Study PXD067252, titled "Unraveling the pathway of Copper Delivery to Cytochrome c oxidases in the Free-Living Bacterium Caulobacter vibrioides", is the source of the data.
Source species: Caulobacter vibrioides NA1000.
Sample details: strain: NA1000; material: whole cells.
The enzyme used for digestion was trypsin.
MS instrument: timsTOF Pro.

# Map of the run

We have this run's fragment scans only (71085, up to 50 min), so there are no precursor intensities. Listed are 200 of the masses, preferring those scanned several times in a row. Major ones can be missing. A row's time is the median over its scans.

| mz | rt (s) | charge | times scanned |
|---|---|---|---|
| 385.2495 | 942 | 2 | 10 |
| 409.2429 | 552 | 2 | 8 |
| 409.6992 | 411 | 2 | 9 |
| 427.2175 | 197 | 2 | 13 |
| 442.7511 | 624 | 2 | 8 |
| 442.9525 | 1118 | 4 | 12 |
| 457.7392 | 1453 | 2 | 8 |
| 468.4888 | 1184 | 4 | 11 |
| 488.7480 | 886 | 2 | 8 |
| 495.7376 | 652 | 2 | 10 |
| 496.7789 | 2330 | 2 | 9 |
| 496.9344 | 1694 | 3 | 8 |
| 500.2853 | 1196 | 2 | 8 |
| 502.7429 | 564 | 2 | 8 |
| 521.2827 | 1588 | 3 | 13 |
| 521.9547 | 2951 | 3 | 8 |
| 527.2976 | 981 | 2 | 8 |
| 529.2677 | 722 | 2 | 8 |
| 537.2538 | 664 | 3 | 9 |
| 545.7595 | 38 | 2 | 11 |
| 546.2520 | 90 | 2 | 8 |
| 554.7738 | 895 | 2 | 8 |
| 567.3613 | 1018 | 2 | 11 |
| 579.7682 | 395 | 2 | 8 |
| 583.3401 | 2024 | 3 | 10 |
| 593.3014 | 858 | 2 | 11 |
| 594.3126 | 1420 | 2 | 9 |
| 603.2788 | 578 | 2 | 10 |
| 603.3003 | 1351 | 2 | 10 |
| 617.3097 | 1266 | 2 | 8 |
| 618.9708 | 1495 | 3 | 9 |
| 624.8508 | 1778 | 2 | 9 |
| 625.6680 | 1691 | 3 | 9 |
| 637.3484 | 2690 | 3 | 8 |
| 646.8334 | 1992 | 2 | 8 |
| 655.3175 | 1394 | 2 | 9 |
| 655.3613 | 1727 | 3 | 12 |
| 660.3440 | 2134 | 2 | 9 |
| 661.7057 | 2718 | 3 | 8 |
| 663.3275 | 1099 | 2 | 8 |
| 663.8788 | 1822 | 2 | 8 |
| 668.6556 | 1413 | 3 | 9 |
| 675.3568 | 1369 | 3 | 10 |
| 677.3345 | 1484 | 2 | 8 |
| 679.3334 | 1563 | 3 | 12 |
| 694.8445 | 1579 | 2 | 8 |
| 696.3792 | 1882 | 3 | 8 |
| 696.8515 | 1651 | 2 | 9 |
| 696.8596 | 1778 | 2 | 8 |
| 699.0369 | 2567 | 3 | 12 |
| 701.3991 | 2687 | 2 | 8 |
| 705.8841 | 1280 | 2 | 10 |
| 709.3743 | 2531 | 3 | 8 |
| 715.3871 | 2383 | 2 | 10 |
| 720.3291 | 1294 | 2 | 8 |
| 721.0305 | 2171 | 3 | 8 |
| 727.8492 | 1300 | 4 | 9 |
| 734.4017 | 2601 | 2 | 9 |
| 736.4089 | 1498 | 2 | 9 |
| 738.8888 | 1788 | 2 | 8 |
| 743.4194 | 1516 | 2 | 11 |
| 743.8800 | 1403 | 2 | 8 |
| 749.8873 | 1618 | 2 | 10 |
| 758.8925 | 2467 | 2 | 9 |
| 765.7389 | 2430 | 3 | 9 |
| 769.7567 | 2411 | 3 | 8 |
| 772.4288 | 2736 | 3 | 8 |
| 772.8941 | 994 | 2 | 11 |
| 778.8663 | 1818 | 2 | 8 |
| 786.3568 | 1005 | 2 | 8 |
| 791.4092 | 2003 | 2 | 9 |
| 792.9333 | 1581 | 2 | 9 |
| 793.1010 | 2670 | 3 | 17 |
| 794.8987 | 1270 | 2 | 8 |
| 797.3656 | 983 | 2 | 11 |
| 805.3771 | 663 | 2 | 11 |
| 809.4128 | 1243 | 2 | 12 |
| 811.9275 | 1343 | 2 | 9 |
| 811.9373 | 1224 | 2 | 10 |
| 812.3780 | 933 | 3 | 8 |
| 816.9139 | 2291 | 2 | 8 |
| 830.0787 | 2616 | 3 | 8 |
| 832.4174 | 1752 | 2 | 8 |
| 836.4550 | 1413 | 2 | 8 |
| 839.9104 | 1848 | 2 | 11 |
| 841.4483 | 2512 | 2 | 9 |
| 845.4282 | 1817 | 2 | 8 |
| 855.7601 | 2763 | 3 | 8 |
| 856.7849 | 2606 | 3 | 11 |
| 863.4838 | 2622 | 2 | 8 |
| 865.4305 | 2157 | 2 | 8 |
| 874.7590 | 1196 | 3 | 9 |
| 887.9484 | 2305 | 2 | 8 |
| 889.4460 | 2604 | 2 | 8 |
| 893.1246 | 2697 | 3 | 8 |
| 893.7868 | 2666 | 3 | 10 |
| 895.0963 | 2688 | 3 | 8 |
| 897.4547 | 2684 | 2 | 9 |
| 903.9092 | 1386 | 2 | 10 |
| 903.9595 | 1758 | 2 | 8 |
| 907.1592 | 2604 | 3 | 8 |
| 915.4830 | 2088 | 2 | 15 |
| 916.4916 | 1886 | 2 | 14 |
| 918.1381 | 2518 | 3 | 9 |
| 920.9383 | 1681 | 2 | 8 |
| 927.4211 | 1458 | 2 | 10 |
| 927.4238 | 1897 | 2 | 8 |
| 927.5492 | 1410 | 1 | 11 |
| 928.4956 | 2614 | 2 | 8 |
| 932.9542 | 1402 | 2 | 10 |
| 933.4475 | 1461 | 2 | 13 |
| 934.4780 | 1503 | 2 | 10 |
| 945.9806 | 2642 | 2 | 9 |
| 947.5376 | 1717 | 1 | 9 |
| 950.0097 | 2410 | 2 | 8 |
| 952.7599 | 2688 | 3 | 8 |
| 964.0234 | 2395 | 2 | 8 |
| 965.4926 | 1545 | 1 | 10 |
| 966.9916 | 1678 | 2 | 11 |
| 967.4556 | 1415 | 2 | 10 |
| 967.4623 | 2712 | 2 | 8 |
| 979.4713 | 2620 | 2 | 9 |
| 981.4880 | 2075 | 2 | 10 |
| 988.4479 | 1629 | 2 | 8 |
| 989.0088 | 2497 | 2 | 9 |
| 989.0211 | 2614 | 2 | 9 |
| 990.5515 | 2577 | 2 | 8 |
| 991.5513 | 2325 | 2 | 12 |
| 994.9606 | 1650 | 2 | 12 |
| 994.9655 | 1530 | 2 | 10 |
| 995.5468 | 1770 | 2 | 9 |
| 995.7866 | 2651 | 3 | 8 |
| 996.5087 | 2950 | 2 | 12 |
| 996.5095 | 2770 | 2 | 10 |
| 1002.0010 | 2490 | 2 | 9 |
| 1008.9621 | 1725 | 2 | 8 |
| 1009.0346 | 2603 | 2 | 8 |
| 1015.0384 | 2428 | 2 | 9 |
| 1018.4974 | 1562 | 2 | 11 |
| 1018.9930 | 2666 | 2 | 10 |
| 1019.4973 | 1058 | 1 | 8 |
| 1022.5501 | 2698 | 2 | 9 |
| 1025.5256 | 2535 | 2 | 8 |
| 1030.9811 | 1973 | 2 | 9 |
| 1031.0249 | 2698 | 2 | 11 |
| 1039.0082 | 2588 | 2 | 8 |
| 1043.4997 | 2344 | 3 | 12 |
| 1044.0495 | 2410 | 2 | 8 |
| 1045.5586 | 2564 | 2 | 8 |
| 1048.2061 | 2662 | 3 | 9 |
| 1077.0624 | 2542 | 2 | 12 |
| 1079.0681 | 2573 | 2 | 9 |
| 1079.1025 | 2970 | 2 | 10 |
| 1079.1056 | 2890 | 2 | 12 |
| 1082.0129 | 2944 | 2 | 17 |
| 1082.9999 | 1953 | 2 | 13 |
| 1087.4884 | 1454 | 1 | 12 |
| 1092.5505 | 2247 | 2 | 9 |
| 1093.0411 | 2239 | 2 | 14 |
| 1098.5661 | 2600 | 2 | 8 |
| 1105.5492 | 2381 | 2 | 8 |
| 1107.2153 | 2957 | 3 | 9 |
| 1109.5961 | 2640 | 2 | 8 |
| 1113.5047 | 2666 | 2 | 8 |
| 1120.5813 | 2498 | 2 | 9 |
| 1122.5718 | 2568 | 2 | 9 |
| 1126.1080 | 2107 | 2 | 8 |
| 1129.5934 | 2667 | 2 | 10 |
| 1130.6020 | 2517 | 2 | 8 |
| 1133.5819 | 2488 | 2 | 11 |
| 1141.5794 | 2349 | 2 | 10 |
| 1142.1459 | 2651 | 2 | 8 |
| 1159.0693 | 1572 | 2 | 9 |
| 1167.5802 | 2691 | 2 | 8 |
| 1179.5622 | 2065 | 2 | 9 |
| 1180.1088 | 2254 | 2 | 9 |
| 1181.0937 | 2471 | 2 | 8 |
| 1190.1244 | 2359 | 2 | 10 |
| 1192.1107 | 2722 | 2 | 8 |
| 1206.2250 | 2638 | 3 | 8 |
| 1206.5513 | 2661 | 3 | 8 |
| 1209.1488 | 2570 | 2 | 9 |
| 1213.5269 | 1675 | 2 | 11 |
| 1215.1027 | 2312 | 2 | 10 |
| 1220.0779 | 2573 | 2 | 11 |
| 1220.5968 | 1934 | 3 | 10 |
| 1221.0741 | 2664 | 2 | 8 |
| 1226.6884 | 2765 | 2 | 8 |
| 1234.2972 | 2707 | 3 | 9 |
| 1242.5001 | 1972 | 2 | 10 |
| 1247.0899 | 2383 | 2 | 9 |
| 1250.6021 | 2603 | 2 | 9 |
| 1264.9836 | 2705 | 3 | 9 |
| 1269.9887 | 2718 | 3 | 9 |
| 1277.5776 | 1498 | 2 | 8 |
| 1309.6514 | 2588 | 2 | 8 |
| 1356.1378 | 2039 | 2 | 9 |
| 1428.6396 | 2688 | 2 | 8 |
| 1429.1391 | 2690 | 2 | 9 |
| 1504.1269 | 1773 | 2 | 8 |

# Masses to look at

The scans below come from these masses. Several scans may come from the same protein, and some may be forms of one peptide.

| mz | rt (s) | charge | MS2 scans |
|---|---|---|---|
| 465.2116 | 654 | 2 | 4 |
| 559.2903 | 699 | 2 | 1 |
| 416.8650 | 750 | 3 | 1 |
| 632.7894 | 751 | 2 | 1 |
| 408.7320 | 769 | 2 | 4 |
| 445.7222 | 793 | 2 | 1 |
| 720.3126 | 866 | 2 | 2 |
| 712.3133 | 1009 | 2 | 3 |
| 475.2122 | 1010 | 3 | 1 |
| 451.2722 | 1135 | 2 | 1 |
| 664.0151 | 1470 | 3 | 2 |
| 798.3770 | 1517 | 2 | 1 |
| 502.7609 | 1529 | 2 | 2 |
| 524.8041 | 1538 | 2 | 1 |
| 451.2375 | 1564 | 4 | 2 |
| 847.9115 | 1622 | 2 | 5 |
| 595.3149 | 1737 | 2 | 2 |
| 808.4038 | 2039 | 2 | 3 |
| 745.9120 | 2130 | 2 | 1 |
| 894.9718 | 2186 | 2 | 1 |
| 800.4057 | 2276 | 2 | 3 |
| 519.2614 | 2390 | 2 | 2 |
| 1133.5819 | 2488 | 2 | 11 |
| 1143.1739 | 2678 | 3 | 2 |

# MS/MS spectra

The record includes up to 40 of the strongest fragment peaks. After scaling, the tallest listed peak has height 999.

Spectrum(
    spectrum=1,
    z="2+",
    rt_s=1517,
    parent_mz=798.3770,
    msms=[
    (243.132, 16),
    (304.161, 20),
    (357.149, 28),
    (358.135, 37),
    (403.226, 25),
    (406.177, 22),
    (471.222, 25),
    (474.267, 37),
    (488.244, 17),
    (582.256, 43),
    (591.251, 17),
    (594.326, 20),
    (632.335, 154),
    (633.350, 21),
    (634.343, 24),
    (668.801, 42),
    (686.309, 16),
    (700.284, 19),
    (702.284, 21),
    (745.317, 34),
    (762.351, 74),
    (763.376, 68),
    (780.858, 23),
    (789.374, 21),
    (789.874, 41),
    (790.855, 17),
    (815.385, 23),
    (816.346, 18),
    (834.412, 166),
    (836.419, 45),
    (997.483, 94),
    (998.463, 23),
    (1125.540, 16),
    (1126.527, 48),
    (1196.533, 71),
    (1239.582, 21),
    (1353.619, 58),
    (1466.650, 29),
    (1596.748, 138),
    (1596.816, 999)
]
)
Fragment matches: 304.161 [y2], 403.226 [y3], 474.267 [y4], 632.335 [y6], 763.376 [y7], 834.412 [y8], 997.483 [y9], 1125.540 [y10], 1239.582 [y11], 1353.619 [y12], 243.132 [b2], 471.222 [b4], 762.351 [b6], 668.801 [y12-NH3(2+)], 582.256 [b5-NH3], 745.317 [b6-NH3], 816.346 [b7-NH3], 789.374 [precursor-H2O(2+)], 789.874 [precursor-NH3(2+)], 357.149 [internal-NNQ], 358.135 [internal-ENN]
Candidate peptides:
#1 IENNQYAMGTAVER: 0.99

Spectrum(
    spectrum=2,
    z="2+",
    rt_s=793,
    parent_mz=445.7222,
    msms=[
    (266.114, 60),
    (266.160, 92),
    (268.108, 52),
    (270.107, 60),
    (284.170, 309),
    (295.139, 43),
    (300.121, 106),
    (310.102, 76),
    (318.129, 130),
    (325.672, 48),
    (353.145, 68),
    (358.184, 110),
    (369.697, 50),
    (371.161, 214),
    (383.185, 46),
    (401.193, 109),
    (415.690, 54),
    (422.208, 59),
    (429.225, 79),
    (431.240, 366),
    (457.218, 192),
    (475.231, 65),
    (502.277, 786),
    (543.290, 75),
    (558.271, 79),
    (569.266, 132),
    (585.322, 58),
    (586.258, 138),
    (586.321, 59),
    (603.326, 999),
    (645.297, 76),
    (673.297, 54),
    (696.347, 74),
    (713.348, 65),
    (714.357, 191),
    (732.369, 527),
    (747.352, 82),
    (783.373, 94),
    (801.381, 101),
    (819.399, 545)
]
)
Fragment matches: 284.170 [y2], 431.240 [y3], 502.277 [y4], 603.326 [y5], 732.369 [y6], 819.399 [y7], 266.160 [y2-H2O], 714.357 [y6-H2O], 801.381 [y7-H2O], 270.107 [b3-H2O], 300.121 [internal-SET-H2O], 318.129 [internal-SET], 457.218 [internal-TAFH]
Candidate peptides:
#1 ASETAFHK: 0.99

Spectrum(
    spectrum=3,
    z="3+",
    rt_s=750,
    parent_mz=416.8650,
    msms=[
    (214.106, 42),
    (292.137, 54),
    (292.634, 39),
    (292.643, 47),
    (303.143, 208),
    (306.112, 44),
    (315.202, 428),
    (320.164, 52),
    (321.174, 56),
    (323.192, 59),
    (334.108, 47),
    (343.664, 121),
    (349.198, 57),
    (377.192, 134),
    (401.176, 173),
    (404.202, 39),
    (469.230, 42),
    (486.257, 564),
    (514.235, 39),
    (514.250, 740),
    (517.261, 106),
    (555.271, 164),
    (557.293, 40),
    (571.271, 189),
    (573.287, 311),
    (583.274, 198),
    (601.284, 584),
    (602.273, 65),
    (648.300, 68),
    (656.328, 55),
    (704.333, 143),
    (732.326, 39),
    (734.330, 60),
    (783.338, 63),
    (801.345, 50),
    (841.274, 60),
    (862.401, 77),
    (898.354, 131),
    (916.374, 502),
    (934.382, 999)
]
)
Fragment matches: 315.202 [y3], 517.261 [y5], 648.300 [y6], 377.192 [b3], 514.250 [b4], 601.284 [b5], 732.326 [b6], 934.382 [b8], 303.143 [b2-NH3], 583.274 [b5-H2O], 292.137 [b5-H2O(2+)], 292.634 [b5-NH3(2+)], 801.345 [b7-H2O], 401.176 [b7-H2O(2+)], 916.374 [b8-H2O], 349.198 [a3], 486.257 [a4], 573.287 [a5], 704.333 [a6], 306.112 [internal-SMS], 334.108 [internal-MSD]
Candidate peptides:
#1 YRGHSMSDPAK: 0.99

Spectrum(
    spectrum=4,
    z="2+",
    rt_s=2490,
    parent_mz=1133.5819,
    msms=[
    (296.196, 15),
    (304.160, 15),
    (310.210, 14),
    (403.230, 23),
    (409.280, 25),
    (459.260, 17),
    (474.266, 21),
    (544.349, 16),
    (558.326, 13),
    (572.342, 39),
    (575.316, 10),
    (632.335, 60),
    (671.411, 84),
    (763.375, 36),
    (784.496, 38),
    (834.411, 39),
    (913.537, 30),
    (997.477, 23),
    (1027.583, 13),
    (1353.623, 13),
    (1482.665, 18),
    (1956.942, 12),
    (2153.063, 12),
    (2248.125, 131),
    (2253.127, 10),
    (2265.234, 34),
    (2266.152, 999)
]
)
Relative to scan 1, the neutral mass is about 670.41 Da heavier. Shared peaks include that scan's y2, y3, y4, y6, y7, y8, y9 and y12. Moved by the same mass: scan 1's b2 to 913.537 (b8 here).
Fragment matches: 304.160 [y2], 403.230 [y3], 474.266 [y4], 575.316 [y5], 632.335 [y6], 763.375 [y7], 834.411 [y8], 997.477 [y9], 1353.623 [y12], 1482.665 [y13], 1956.942 [y17], 2153.063 [y19], 310.210 [b3], 409.280 [b4], 572.342 [b5], 671.411 [b6], 784.496 [b7], 913.537 [b8], 1027.583 [b9], 544.349 [a5], 2266.152 [precursor], 296.196 [internal-PVV], 459.260 [internal-PVVY], 558.326 [internal-PVVYV]
Candidate peptides:
#1 LPVVYVIENNQYAMGTAVER: 0.99

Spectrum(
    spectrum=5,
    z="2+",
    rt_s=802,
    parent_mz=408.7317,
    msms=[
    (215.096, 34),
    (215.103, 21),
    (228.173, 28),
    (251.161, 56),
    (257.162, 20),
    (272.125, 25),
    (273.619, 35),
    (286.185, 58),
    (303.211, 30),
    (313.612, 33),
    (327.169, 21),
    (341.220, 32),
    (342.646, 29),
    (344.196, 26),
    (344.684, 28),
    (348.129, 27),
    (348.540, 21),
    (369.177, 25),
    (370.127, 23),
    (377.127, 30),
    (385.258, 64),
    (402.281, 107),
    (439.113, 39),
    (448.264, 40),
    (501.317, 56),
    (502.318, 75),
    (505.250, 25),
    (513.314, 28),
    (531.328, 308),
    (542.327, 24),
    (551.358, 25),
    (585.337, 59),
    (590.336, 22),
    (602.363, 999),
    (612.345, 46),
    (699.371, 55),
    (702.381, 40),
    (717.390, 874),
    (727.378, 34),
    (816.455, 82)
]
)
Fragment matches: 303.211 [y2], 402.281 [y3], 531.328 [y4], 602.363 [y5], 717.390 [y6], 215.103 [b2], 286.185 [y2-NH3], 385.258 [y3-NH3], 513.314 [y4-H2O], 257.162 [y4-H2O(2+)], 585.337 [y5-NH3], 699.371 [y6-H2O], 816.455 [precursor]
Candidate peptides:
#1 VDAEVKR: 0.99

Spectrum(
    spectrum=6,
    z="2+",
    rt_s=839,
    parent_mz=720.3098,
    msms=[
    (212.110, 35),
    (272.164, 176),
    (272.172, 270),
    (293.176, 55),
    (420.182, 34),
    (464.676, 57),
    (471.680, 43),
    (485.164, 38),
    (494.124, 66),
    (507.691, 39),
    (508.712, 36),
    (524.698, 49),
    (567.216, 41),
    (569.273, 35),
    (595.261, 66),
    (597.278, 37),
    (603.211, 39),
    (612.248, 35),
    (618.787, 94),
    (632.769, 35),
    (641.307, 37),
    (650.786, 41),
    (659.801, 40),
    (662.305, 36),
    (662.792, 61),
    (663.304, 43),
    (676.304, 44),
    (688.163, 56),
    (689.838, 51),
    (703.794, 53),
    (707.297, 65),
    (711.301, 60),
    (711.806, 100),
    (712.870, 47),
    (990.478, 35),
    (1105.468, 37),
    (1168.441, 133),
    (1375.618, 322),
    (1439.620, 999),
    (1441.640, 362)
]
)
Fragment matches: 272.172 [y2], 662.305 [y6], 662.792 [y12(2+)], 707.297 [b6], 1168.441 [b11], 711.301 [precursor-H2O(2+)], 711.806 [precursor-NH3(2+)], 1439.620 [precursor]
Candidate peptides:
#1 DHGHM(ox)LAAGM(ox)DPR: 0.90

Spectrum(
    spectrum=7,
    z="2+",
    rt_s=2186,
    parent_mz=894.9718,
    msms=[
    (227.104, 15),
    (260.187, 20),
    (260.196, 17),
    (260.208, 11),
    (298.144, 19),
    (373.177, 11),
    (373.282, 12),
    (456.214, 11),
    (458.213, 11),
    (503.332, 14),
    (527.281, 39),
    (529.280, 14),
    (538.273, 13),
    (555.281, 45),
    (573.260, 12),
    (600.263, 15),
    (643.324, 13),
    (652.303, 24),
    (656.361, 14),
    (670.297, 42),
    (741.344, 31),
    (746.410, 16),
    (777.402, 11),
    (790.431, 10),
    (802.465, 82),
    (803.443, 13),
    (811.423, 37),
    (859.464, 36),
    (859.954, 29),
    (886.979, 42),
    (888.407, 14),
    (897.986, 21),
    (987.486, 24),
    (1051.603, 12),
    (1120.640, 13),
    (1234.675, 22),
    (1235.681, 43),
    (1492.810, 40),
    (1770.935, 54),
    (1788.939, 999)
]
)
Fragment matches: 260.196 [y2], 373.282 [y3], 802.465 [y7], 1234.675 [y11], 746.410 [y14(2+)], 859.464 [y16(2+)], 298.144 [b3], 456.214 [b5], 555.281 [b6], 670.297 [b7], 741.344 [b8], 888.407 [b9], 987.486 [b10], 652.303 [b7-H2O], 527.281 [a6], 1788.939 [precursor]
Candidate peptides:
#1 APETGVN(deam)AFVGKDELLK: 0.95

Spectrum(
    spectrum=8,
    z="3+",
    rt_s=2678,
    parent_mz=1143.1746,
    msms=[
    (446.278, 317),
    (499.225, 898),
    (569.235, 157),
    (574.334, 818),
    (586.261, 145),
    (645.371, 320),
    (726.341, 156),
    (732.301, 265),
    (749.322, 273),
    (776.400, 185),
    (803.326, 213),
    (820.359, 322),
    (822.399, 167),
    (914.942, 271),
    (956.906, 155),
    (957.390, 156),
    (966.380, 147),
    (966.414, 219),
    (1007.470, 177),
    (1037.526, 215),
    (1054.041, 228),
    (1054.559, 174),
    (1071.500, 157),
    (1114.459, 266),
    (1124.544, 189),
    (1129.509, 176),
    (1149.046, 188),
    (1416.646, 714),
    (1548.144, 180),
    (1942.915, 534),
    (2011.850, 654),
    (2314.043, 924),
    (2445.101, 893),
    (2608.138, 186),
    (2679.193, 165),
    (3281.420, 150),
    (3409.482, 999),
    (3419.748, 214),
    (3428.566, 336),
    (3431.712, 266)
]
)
Fragment matches: 446.278 [y3], 574.334 [y4], 645.371 [y5], 776.400 [y6], 1037.526 [y8], 1124.544 [y9], 1416.646 [y11], 822.399 [y13(2+)], 914.942 [y15(2+)], 1942.915 [y16], 1007.470 [y17(2+)], 1071.500 [y19(2+)], 2314.043 [y21], 2445.101 [y22], 2608.138 [y23], 2679.193 [y24], 499.225 [b5], 586.261 [b6], 749.322 [b7], 820.359 [b8], 1114.459 [b10], 2011.850 [b20], 3281.420 [b30], 569.235 [b6-NH3], 732.301 [b7-NH3], 803.326 [b8-NH3], 966.380 [b9-NH3]
Candidate peptides:
#1 NNGNVSYAYMGDGAANQGQVYESFNMAQLWK: 0.99

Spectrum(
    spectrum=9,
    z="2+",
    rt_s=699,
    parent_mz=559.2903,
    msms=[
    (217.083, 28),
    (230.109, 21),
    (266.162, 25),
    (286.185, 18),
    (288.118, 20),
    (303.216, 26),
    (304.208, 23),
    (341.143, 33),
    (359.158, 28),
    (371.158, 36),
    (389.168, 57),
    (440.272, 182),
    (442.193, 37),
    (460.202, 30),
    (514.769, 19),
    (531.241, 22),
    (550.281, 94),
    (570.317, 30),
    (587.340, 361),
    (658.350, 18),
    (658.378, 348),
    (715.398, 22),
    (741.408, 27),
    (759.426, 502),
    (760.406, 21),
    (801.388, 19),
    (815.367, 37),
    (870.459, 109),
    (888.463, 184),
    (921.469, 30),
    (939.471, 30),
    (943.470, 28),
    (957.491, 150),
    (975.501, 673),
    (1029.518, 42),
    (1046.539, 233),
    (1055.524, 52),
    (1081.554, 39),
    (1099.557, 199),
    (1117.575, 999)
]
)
Fragment matches: 303.216 [y2], 440.272 [y3], 587.340 [y4], 658.378 [y5], 759.426 [y6], 888.463 [y7], 975.501 [y8], 1046.539 [y9], 230.109 [b3], 359.158 [b4], 460.202 [b5], 531.241 [b6], 815.367 [b8], 943.470 [b9], 286.185 [y2-NH3], 570.317 [y4-NH3], 741.408 [y6-H2O], 870.459 [y7-H2O], 957.491 [y8-H2O], 1029.518 [y9-NH3], 514.769 [y9-H2O(2+)], 341.143 [b4-H2O], 442.193 [b5-H2O], 550.281 [precursor-H2O(2+)], 1117.575 [precursor], 217.083 [internal-SE], 266.162 [internal-HK], 288.118 [internal-ASE], 389.168 [internal-ASET]
Candidate peptides:
#1 AASETAFHKR: 0.99

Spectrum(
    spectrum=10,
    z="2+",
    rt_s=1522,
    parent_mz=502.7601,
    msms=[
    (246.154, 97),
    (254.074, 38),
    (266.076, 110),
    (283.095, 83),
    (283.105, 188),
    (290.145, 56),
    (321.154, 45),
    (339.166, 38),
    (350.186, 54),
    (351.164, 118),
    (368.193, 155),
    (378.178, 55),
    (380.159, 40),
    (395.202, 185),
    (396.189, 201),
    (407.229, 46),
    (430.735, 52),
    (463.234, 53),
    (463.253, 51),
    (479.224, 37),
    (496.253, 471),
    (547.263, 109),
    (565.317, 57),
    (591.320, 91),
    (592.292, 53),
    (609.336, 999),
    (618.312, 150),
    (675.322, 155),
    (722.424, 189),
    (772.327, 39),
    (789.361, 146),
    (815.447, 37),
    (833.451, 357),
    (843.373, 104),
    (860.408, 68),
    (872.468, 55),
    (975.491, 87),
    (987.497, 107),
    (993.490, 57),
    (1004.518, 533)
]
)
Fragment matches: 395.202 [y3], 496.253 [y4], 609.336 [y5], 722.424 [y6], 283.105 [b3], 396.189 [b4], 321.154 [y2-NH3], 479.224 [y4-NH3], 833.451 [y7-NH3], 266.076 [b3-NH3], 378.178 [b4-H2O], 368.193 [a4], 1004.518 [precursor], 339.166 [internal-D(-h2o)QI]
Candidate peptides:
#1 GD(-h2o)QIITGYR: 0.85

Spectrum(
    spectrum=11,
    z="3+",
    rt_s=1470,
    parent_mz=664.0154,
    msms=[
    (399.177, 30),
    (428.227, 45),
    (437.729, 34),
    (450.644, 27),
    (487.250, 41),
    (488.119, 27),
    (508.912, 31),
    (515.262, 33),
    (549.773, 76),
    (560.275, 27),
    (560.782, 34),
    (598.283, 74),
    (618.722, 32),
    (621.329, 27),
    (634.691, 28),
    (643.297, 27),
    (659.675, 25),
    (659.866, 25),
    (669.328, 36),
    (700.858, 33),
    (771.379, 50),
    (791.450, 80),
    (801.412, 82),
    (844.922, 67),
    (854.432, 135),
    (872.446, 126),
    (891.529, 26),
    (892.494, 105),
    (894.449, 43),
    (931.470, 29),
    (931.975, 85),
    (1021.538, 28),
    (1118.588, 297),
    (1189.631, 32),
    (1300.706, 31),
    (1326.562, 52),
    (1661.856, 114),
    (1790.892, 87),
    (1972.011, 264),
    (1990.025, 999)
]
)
Fragment matches: 791.450 [y8], 892.494 [y9], 1021.538 [y10], 1118.588 [y11], 1189.631 [y12], 1661.856 [y17], 1790.892 [y18], 931.470 [y19(2+)], 487.250 [b5], 801.412 [b8], 872.446 [b9], 549.773 [b11(2+)], 1300.706 [y13-NH3], 598.283 [b6-H2O], 854.432 [b9-H2O], 669.328 [b14-H2O(2+)], 1990.025 [precursor]
Candidate peptides:
#1 KAEASEGKAPETGVNAFVGK: 0.90

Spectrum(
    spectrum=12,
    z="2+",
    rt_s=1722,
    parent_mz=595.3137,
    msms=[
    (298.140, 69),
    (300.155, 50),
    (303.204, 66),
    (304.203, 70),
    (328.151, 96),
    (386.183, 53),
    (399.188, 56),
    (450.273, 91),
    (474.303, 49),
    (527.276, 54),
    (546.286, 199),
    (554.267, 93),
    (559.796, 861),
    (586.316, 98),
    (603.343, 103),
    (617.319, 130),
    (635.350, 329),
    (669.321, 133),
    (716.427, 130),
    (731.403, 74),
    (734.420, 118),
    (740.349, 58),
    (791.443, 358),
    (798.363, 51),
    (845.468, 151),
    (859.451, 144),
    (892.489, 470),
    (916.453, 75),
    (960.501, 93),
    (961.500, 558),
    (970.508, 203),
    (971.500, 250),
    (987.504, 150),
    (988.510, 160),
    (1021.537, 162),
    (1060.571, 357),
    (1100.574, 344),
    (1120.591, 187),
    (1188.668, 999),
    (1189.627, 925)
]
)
Against scan 11, this peptide measures about 800.41 Da lighter. The peaks in common include that scan's y8, y9 and y10.
Fragment matches: 303.204 [y3], 450.273 [y4], 635.350 [y6], 734.420 [y7], 791.443 [y8], 892.489 [y9], 1021.537 [y10], 559.796 [y11(2+)], 298.140 [b3], 399.188 [b4], 669.321 [b7], 1100.574 [y11-H2O], 586.316 [precursor-H2O(2+)], 1189.627 [precursor], 328.151 [internal-PET]
Candidate peptides:
#1 APETGVNAFVGK: 0.99
Likely interfering peptide: KVDELELSVR, 2+, precursor 594.33. Ions: 474.303 [y4], 603.343 [y5], 716.427 [y6], 845.468 [y7], 960.501 [y8]

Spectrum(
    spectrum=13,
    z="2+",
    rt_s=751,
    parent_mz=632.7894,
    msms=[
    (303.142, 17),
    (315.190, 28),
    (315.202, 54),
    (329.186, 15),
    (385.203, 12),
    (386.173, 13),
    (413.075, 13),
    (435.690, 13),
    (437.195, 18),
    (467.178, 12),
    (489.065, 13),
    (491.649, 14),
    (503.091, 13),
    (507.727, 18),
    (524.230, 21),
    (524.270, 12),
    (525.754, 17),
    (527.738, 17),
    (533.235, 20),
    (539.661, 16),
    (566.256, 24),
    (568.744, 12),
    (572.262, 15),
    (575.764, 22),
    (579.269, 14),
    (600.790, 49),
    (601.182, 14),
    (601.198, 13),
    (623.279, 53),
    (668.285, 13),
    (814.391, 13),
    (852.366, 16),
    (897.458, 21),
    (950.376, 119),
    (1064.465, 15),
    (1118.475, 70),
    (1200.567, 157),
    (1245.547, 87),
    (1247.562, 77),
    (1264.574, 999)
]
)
Fragment matches: 315.202 [y3], 950.376 [b8], 1118.475 [b10], 435.690 [y8-H2O(2+)], 303.142 [b2-NH3], 467.178 [b8-NH3(2+)], 600.790 [precursor-CH4SO(2+)], 1264.574 [precursor]
Candidate peptides:
#1 YRGHSM(ox)SDPAK: 0.60

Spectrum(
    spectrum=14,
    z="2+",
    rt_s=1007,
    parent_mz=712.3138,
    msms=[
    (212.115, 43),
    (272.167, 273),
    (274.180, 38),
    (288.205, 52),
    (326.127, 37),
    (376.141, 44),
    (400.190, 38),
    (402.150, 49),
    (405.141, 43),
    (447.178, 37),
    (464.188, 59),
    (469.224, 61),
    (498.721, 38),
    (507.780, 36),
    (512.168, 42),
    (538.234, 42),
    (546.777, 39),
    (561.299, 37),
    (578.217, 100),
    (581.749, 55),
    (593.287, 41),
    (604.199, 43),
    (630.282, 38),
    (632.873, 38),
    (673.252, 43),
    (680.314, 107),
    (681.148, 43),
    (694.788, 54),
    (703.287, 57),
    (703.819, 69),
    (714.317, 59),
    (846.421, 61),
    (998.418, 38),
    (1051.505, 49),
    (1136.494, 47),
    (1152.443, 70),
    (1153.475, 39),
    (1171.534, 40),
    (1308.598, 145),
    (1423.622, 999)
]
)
Fragment matches: 272.167 [y2], 846.421 [y8], 1171.534 [y11], 1308.598 [y12], 447.178 [b4], 578.217 [b5], 1152.443 [b11], 680.314 [precursor-CH4SO(2+)], 1423.622 [precursor], 326.127 [internal-GHM]
Candidate peptides:
#1 DHGHMLAAGM(ox)DPR: 0.90

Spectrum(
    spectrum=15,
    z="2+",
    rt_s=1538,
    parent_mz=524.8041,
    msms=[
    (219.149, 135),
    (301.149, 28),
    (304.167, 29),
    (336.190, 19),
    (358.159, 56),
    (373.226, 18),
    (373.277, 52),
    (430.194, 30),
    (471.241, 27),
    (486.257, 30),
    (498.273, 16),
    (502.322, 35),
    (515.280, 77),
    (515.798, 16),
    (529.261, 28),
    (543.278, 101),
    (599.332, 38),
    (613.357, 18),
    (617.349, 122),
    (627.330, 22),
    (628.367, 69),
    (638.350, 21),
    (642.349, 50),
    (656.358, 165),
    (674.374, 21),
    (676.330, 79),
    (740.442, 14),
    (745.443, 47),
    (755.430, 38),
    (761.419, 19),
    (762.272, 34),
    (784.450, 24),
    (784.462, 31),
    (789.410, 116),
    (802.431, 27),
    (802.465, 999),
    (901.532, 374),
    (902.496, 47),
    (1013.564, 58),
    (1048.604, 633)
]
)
Fragment matches: 373.277 [y3], 502.322 [y4], 617.349 [y5], 745.443 [y6], 373.226 [y6(2+)], 802.465 [y7], 901.532 [y8], 304.167 [b3], 676.330 [b6], 789.410 [b7], 902.496 [b8], 599.332 [y5-H2O], 784.462 [y7-H2O], 219.149 [a2], 761.419 [a7], 515.798 [precursor-H2O(2+)], 1048.604 [precursor], 301.149 [internal-GKD], 358.159 [internal-DEL], 430.194 [internal-GKDE], 471.241 [internal-DELL], 486.257 [internal-KDEL]
Candidate peptides:
#1 FVGKDELLK: 0.99

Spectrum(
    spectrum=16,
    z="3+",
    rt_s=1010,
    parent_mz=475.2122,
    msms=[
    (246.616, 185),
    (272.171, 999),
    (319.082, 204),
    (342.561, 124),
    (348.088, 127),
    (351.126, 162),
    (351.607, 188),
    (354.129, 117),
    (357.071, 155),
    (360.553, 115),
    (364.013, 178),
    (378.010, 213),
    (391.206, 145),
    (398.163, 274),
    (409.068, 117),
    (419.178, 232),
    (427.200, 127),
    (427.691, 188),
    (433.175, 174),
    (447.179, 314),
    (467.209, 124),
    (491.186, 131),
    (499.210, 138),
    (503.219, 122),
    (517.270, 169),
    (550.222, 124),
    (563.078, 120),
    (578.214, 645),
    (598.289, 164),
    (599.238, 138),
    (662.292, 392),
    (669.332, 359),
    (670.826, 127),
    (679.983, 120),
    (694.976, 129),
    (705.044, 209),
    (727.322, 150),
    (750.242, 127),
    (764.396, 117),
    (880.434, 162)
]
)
Same neutral mass as scan 14, at another charge and at about the same time. Shared peaks include that scan's b4, b5 and y2.
Fragment matches: 272.171 [y2], 662.292 [y6], 447.179 [b4], 578.214 [b5], 669.332 [y7-CH4SO], 419.178 [a4], 550.222 [a5]
Candidate peptides:
#1 DHGHMLAAGM(ox)DPR: 0.90

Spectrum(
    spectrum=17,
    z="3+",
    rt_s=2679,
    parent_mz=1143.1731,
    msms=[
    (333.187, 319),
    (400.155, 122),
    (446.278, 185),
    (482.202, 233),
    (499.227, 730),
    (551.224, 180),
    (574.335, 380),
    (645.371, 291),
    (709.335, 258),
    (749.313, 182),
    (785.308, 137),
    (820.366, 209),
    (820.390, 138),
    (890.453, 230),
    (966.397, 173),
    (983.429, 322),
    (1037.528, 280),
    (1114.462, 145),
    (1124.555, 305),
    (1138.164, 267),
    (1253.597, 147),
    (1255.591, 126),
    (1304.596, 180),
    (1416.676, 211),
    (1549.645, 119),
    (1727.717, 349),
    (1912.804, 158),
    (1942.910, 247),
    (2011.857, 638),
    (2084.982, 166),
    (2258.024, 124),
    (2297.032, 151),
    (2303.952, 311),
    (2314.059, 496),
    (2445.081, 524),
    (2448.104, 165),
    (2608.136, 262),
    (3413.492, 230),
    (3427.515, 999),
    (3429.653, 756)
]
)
The same precursor as scan 8 and at about the same time. Shared peaks include that scan's y5, y8, y9, y11, y16, y21, y22 and y23.
Fragment matches: 333.187 [y2], 446.278 [y3], 574.335 [y4], 645.371 [y5], 890.453 [y7], 1037.528 [y8], 1124.555 [y9], 1253.597 [y10], 1416.676 [y11], 1942.910 [y16], 2084.982 [y18], 2314.059 [y21], 2445.081 [y22], 2608.136 [y23], 1304.596 [y23(2+)], 400.155 [b4], 499.227 [b5], 749.313 [b7], 820.366 [b8], 983.429 [b9], 1114.462 [b10], 1727.717 [b17], 1912.804 [b19], 2011.857 [b20], 2303.952 [b22], 2297.032 [y21-NH3], 482.202 [b5-NH3], 966.397 [b9-NH3], 3427.515 [precursor]
Candidate peptides:
#1 NNGNVSYAYMGDGAANQGQVYESFNMAQLWK: 0.99

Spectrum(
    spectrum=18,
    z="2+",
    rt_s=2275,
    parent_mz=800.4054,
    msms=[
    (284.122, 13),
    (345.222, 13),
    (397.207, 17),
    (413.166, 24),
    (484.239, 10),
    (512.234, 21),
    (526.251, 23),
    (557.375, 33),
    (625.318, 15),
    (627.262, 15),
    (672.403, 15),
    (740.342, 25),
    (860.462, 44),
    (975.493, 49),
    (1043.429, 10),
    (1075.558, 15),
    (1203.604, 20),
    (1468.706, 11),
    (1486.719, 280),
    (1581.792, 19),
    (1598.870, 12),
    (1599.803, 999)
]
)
Fragment matches: 345.222 [y3], 557.375 [y5], 672.403 [y6], 860.462 [y8], 975.493 [y9], 1203.604 [y11], 1486.719 [y14], 397.207 [b4], 526.251 [b5], 625.318 [b6], 740.342 [b7], 1043.429 [b10], 1468.706 [y14-H2O], 1599.803 [precursor], 284.122 [internal-PGE], 413.166 [internal-PGEE], 512.234 [internal-PGEEV], 627.262 [internal-PGEEVD]
Candidate peptides:
#1 IPGEEVDGMDVIAVR: 0.99

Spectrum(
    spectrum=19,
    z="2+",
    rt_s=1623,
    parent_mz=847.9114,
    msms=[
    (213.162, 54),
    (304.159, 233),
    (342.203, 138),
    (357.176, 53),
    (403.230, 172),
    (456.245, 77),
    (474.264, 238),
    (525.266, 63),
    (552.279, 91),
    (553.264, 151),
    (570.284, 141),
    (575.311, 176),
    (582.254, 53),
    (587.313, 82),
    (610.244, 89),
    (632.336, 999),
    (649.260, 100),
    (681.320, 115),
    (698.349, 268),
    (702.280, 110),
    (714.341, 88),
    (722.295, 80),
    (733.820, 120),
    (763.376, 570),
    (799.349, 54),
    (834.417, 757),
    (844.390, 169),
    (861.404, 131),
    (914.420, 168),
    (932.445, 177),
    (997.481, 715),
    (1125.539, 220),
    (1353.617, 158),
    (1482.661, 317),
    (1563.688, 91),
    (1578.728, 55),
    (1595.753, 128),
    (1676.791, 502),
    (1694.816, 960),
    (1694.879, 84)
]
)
Compared with scan 1, this peptide measures about 99.07 Da heavier. The peaks in common include that scan's y3, y4, y6, y7, y8, y9, y10 and y12. Shifted by that mass: that scan's b2 to 342.203 (b3 here), b4 to 570.284 (b5 here), b6 to 861.404 (b7 here).
Fragment matches: 304.159 [y2], 403.230 [y3], 474.264 [y4], 575.311 [y5], 632.336 [y6], 763.376 [y7], 834.417 [y8], 997.481 [y9], 1125.539 [y10], 1353.617 [y12], 1482.661 [y13], 1595.753 [y14], 213.162 [b2], 342.203 [b3], 456.245 [b4], 570.284 [b5], 698.349 [b6], 861.404 [b7], 932.445 [b8], 1578.728 [y14-NH3], 552.279 [b5-H2O], 553.264 [b5-NH3], 681.320 [b6-NH3], 844.390 [b7-NH3], 914.420 [b8-H2O], 1694.816 [precursor], 357.176 [internal-IEN]
Candidate peptides:
#1 VIENNQYAMGTAVER: 0.99

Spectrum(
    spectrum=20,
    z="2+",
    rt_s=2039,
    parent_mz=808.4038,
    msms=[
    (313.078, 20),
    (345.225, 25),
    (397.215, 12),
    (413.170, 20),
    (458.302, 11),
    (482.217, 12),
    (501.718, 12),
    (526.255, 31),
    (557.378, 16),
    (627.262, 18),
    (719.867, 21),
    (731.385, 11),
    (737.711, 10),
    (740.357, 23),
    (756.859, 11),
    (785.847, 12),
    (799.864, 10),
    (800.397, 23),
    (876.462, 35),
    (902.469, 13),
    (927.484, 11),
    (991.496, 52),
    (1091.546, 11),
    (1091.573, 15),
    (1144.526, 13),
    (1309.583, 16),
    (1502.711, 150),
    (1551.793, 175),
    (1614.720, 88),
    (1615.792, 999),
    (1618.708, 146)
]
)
Relative to scan 18, the neutral mass is about 16.00 Da heavier. Recurring here: that scan's b4, b5, b7, y3 and y5. Moved by the same mass: that scan's y8 to 876.462, y9 to 991.496, y14 to 1502.711.
Fragment matches: 345.225 [y3], 458.302 [y4], 557.378 [y5], 876.462 [y8], 991.496 [y9], 1502.711 [y14], 397.215 [b4], 526.255 [b5], 740.357 [b7]
Candidate peptides:
#1 IPGEEVDGM(ox)DVIAVR: 0.99

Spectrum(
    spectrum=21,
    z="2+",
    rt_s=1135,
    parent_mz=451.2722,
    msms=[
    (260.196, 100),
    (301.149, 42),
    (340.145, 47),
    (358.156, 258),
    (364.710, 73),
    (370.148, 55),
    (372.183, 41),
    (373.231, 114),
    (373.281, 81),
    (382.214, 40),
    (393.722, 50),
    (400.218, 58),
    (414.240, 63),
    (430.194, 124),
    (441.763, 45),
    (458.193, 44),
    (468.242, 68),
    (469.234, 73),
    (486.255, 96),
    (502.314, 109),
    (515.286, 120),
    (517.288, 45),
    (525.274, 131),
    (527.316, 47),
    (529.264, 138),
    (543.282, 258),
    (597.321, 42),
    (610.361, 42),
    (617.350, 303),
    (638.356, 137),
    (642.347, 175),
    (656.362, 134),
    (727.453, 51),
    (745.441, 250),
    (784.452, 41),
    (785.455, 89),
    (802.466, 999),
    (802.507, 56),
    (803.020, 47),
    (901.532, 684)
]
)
Compared with scan 15, the neutral mass is about 147.06 Da lighter. The peaks in common include scan 15's y3, y4, y5, y6, y6(2+) and y7. Shifted by that mass: scan 15's b6 to 529.264 (b5 here), b7 to 642.347 (b6 here).
Fragment matches: 260.196 [y2], 373.281 [y3], 502.314 [y4], 617.350 [y5], 745.441 [y6], 373.231 [y6(2+)], 802.466 [y7], 400.218 [b4], 529.264 [b5], 642.347 [b6], 364.710 [y6-NH3(2+)], 784.452 [y7-H2O], 785.455 [y7-NH3], 382.214 [b4-H2O], 901.532 [precursor], 301.149 [internal-GKD], 430.194 [internal-GKDE], 486.255 [internal-KDEL]
Candidate peptides:
#1 VGKDELLK: 0.99

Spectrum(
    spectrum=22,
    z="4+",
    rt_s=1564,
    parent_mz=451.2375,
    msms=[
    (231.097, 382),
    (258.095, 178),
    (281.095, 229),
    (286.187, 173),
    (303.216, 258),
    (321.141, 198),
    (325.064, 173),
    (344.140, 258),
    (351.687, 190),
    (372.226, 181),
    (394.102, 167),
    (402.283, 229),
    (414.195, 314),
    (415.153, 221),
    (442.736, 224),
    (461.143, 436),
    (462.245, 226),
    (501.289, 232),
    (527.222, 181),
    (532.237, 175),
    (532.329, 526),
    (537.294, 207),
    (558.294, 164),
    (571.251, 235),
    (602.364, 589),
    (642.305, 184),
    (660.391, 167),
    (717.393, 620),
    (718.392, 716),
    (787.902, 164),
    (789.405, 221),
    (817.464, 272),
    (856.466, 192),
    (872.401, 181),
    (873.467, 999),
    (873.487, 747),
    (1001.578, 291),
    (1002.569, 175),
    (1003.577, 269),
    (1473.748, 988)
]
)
Against scan 5, this peptide measures about 985.47 Da heavier. The peaks in common include that scan's y2, y3, y5 and y6.
Fragment matches: 303.216 [y2], 402.283 [y3], 602.364 [y5], 717.393 [y6], 873.487 [y8], 1001.578 [y9], 501.289 [y9(2+)], 372.226 [y10(3+)], 1473.748 [y13], 787.902 [y14(2+)], 286.187 [y2-NH3], 856.466 [y8-NH3]
Candidate peptides:
#1 AGVTEDDLKGVDAEVKR: 0.99

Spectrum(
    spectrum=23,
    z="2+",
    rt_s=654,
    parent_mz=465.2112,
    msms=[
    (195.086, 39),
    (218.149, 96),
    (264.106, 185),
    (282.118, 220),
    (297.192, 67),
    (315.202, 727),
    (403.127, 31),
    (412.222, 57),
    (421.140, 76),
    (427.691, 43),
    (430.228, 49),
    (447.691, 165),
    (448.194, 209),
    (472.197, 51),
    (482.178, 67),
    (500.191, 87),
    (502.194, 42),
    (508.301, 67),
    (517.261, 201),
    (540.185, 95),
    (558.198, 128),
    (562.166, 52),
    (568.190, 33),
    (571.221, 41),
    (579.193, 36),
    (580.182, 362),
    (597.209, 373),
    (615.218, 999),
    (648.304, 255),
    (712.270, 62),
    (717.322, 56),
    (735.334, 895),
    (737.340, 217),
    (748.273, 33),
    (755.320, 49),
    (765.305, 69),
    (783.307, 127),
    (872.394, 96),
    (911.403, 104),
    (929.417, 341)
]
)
Relative to scan 3, this peptide measures about 319.17 Da lighter. The peaks in common include scan 3's y3, y5 and y6. Shifted by that mass: scan 3's b4 to 195.086 (b2 here), b5 to 282.118 (b3 here), b8 to 615.218 (b6 here).
Fragment matches: 218.149 [y2], 315.202 [y3], 430.228 [y4], 517.261 [y5], 648.304 [y6], 735.334 [y7], 872.394 [y8], 195.086 [b2], 282.118 [b3], 500.191 [b5], 615.218 [b6], 712.270 [b7], 783.307 [b8], 297.192 [y3-H2O], 412.222 [y4-H2O], 717.322 [y7-H2O], 427.691 [y8-H2O(2+)], 264.106 [b3-H2O], 482.178 [b5-H2O], 597.209 [b6-H2O], 765.305 [b8-H2O], 472.197 [a5], 929.417 [precursor], 421.140 [internal-SMSD]
Candidate peptides:
#1 GHSMSDPAK: 0.99

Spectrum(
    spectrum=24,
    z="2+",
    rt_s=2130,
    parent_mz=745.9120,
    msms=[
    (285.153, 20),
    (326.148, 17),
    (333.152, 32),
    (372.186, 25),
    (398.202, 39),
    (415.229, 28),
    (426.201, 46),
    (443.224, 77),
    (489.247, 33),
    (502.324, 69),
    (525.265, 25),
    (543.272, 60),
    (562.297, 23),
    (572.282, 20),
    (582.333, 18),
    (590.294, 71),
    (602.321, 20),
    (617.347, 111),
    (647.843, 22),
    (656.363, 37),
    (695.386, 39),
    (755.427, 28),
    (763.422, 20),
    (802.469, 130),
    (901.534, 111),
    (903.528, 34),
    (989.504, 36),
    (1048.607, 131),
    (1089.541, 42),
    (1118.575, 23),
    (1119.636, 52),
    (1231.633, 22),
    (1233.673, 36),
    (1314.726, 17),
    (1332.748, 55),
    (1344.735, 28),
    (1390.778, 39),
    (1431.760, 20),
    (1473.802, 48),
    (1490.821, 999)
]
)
Relative to scan 15, this peptide measures about 442.22 Da heavier. Shared peaks include that scan's y4, y5, y7 and y8. Moved by the same mass: that scan's b7 to 1231.633 (b12 here), b8 to 1344.735 (b13 here).
Fragment matches: 502.324 [y4], 617.347 [y5], 802.469 [y7], 901.534 [y8], 1048.607 [y9], 1119.636 [y10], 1233.673 [y11], 1332.748 [y12], 695.386 [y13(2+)], 372.186 [b4], 443.224 [b5], 590.294 [b6], 989.504 [b10], 1231.633 [b12], 1344.735 [b13], 1314.726 [y12-H2O], 426.201 [b5-NH3], 572.282 [b6-H2O], 415.229 [a5], 562.297 [a6], 1490.821 [precursor], 285.153 [internal-VNA]
Candidate peptides:
#1 TGVNAFVGKDELLK: 0.99

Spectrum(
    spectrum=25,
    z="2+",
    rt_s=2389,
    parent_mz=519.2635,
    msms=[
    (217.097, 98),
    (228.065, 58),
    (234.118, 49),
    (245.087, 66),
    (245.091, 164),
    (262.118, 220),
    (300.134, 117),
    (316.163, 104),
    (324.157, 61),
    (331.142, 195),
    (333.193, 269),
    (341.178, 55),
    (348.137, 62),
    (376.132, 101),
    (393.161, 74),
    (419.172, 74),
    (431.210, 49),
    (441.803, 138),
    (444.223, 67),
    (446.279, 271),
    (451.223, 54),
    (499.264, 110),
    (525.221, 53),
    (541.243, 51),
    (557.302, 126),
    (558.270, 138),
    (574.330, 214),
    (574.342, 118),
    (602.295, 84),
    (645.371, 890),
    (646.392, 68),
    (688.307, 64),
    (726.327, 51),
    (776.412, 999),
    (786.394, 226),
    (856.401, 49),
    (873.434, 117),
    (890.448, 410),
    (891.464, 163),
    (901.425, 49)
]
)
Against scan 17, the neutral mass is about 2389.99 Da lighter. Shared peaks include that scan's y2, y3, y4, y5 and y7.
Fragment matches: 333.193 [y2], 446.279 [y3], 574.330 [y4], 645.371 [y5], 776.412 [y6], 890.448 [y7], 262.118 [b2], 393.161 [b3], 316.163 [y2-NH3], 557.302 [y4-NH3], 873.434 [y7-NH3], 245.091 [b2-NH3], 376.132 [b3-NH3], 688.307 [b6-NH3], 331.142 [internal-MAQ], 499.264 [internal-AQLW]
Candidate peptides:
#1 FNMAQLWK: 0.99

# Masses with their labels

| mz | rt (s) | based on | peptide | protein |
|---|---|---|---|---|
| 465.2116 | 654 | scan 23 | GHSMSDPAK | pdhA |
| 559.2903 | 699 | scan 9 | AASETAFHKR | pdhA |
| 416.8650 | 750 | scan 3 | YRGHSMSDPAK | pdhA |
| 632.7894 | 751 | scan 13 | YRGHSM(ox)SDPAK (uncertain) | pdhA, if the peptide is right |
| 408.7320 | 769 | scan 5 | VDAEVKR | pdhA |
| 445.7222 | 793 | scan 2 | ASETAFHK | pdhA |
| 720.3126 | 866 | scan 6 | DHGHM(ox)LAAGM(ox)DPR | pdhA |
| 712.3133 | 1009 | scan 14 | DHGHMLAAGM(ox)DPR | pdhA |
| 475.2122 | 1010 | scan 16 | DHGHMLAAGM(ox)DPR | pdhA |
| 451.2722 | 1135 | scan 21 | VGKDELLK | pdhA |
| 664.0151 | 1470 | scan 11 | KAEASEGKAPETGVNAFVGK | pdhA |
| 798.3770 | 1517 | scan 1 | IENNQYAMGTAVER | pdhA |
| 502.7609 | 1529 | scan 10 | GD(-h2o)QIITGYR | pdhA |
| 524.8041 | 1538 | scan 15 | FVGKDELLK | pdhA |
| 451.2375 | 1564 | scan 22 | AGVTEDDLKGVDAEVKR | pdhA |
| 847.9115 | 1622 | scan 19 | VIENNQYAMGTAVER | pdhA |
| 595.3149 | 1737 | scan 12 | APETGVNAFVGK | pdhA |
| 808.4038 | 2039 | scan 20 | IPGEEVDGM(ox)DVIAVR | pdhA |
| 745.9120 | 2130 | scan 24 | TGVNAFVGKDELLK | pdhA |
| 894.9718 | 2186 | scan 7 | APETGVN(deam)AFVGKDELLK | pdhA |
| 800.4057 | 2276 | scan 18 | IPGEEVDGMDVIAVR | pdhA |
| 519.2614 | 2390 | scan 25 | FNMAQLWK | pdhA |
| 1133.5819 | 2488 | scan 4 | LPVVYVIENNQYAMGTAVER | pdhA |
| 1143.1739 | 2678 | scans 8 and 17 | NNGNVSYAYMGDGAANQGQVYESFNMAQLWK | pdhA |

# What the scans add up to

- Scans 1, 2, 3, 4, 5, 6, 7, 8, 9, 10, 11, 12, 14, 15, 16, 17, 18, 19, 20, 21, 22, 23, 24 and 25: 20 peptides of Pyruvate dehydrogenase E1 component subunit alpha (pdhA, A0A0H3C8U6). These scans cover residues 6-30, 78-99, 154-214, 220-234, 260-270 and 297-313 of its 343 residues. Scan 13 may belong here too.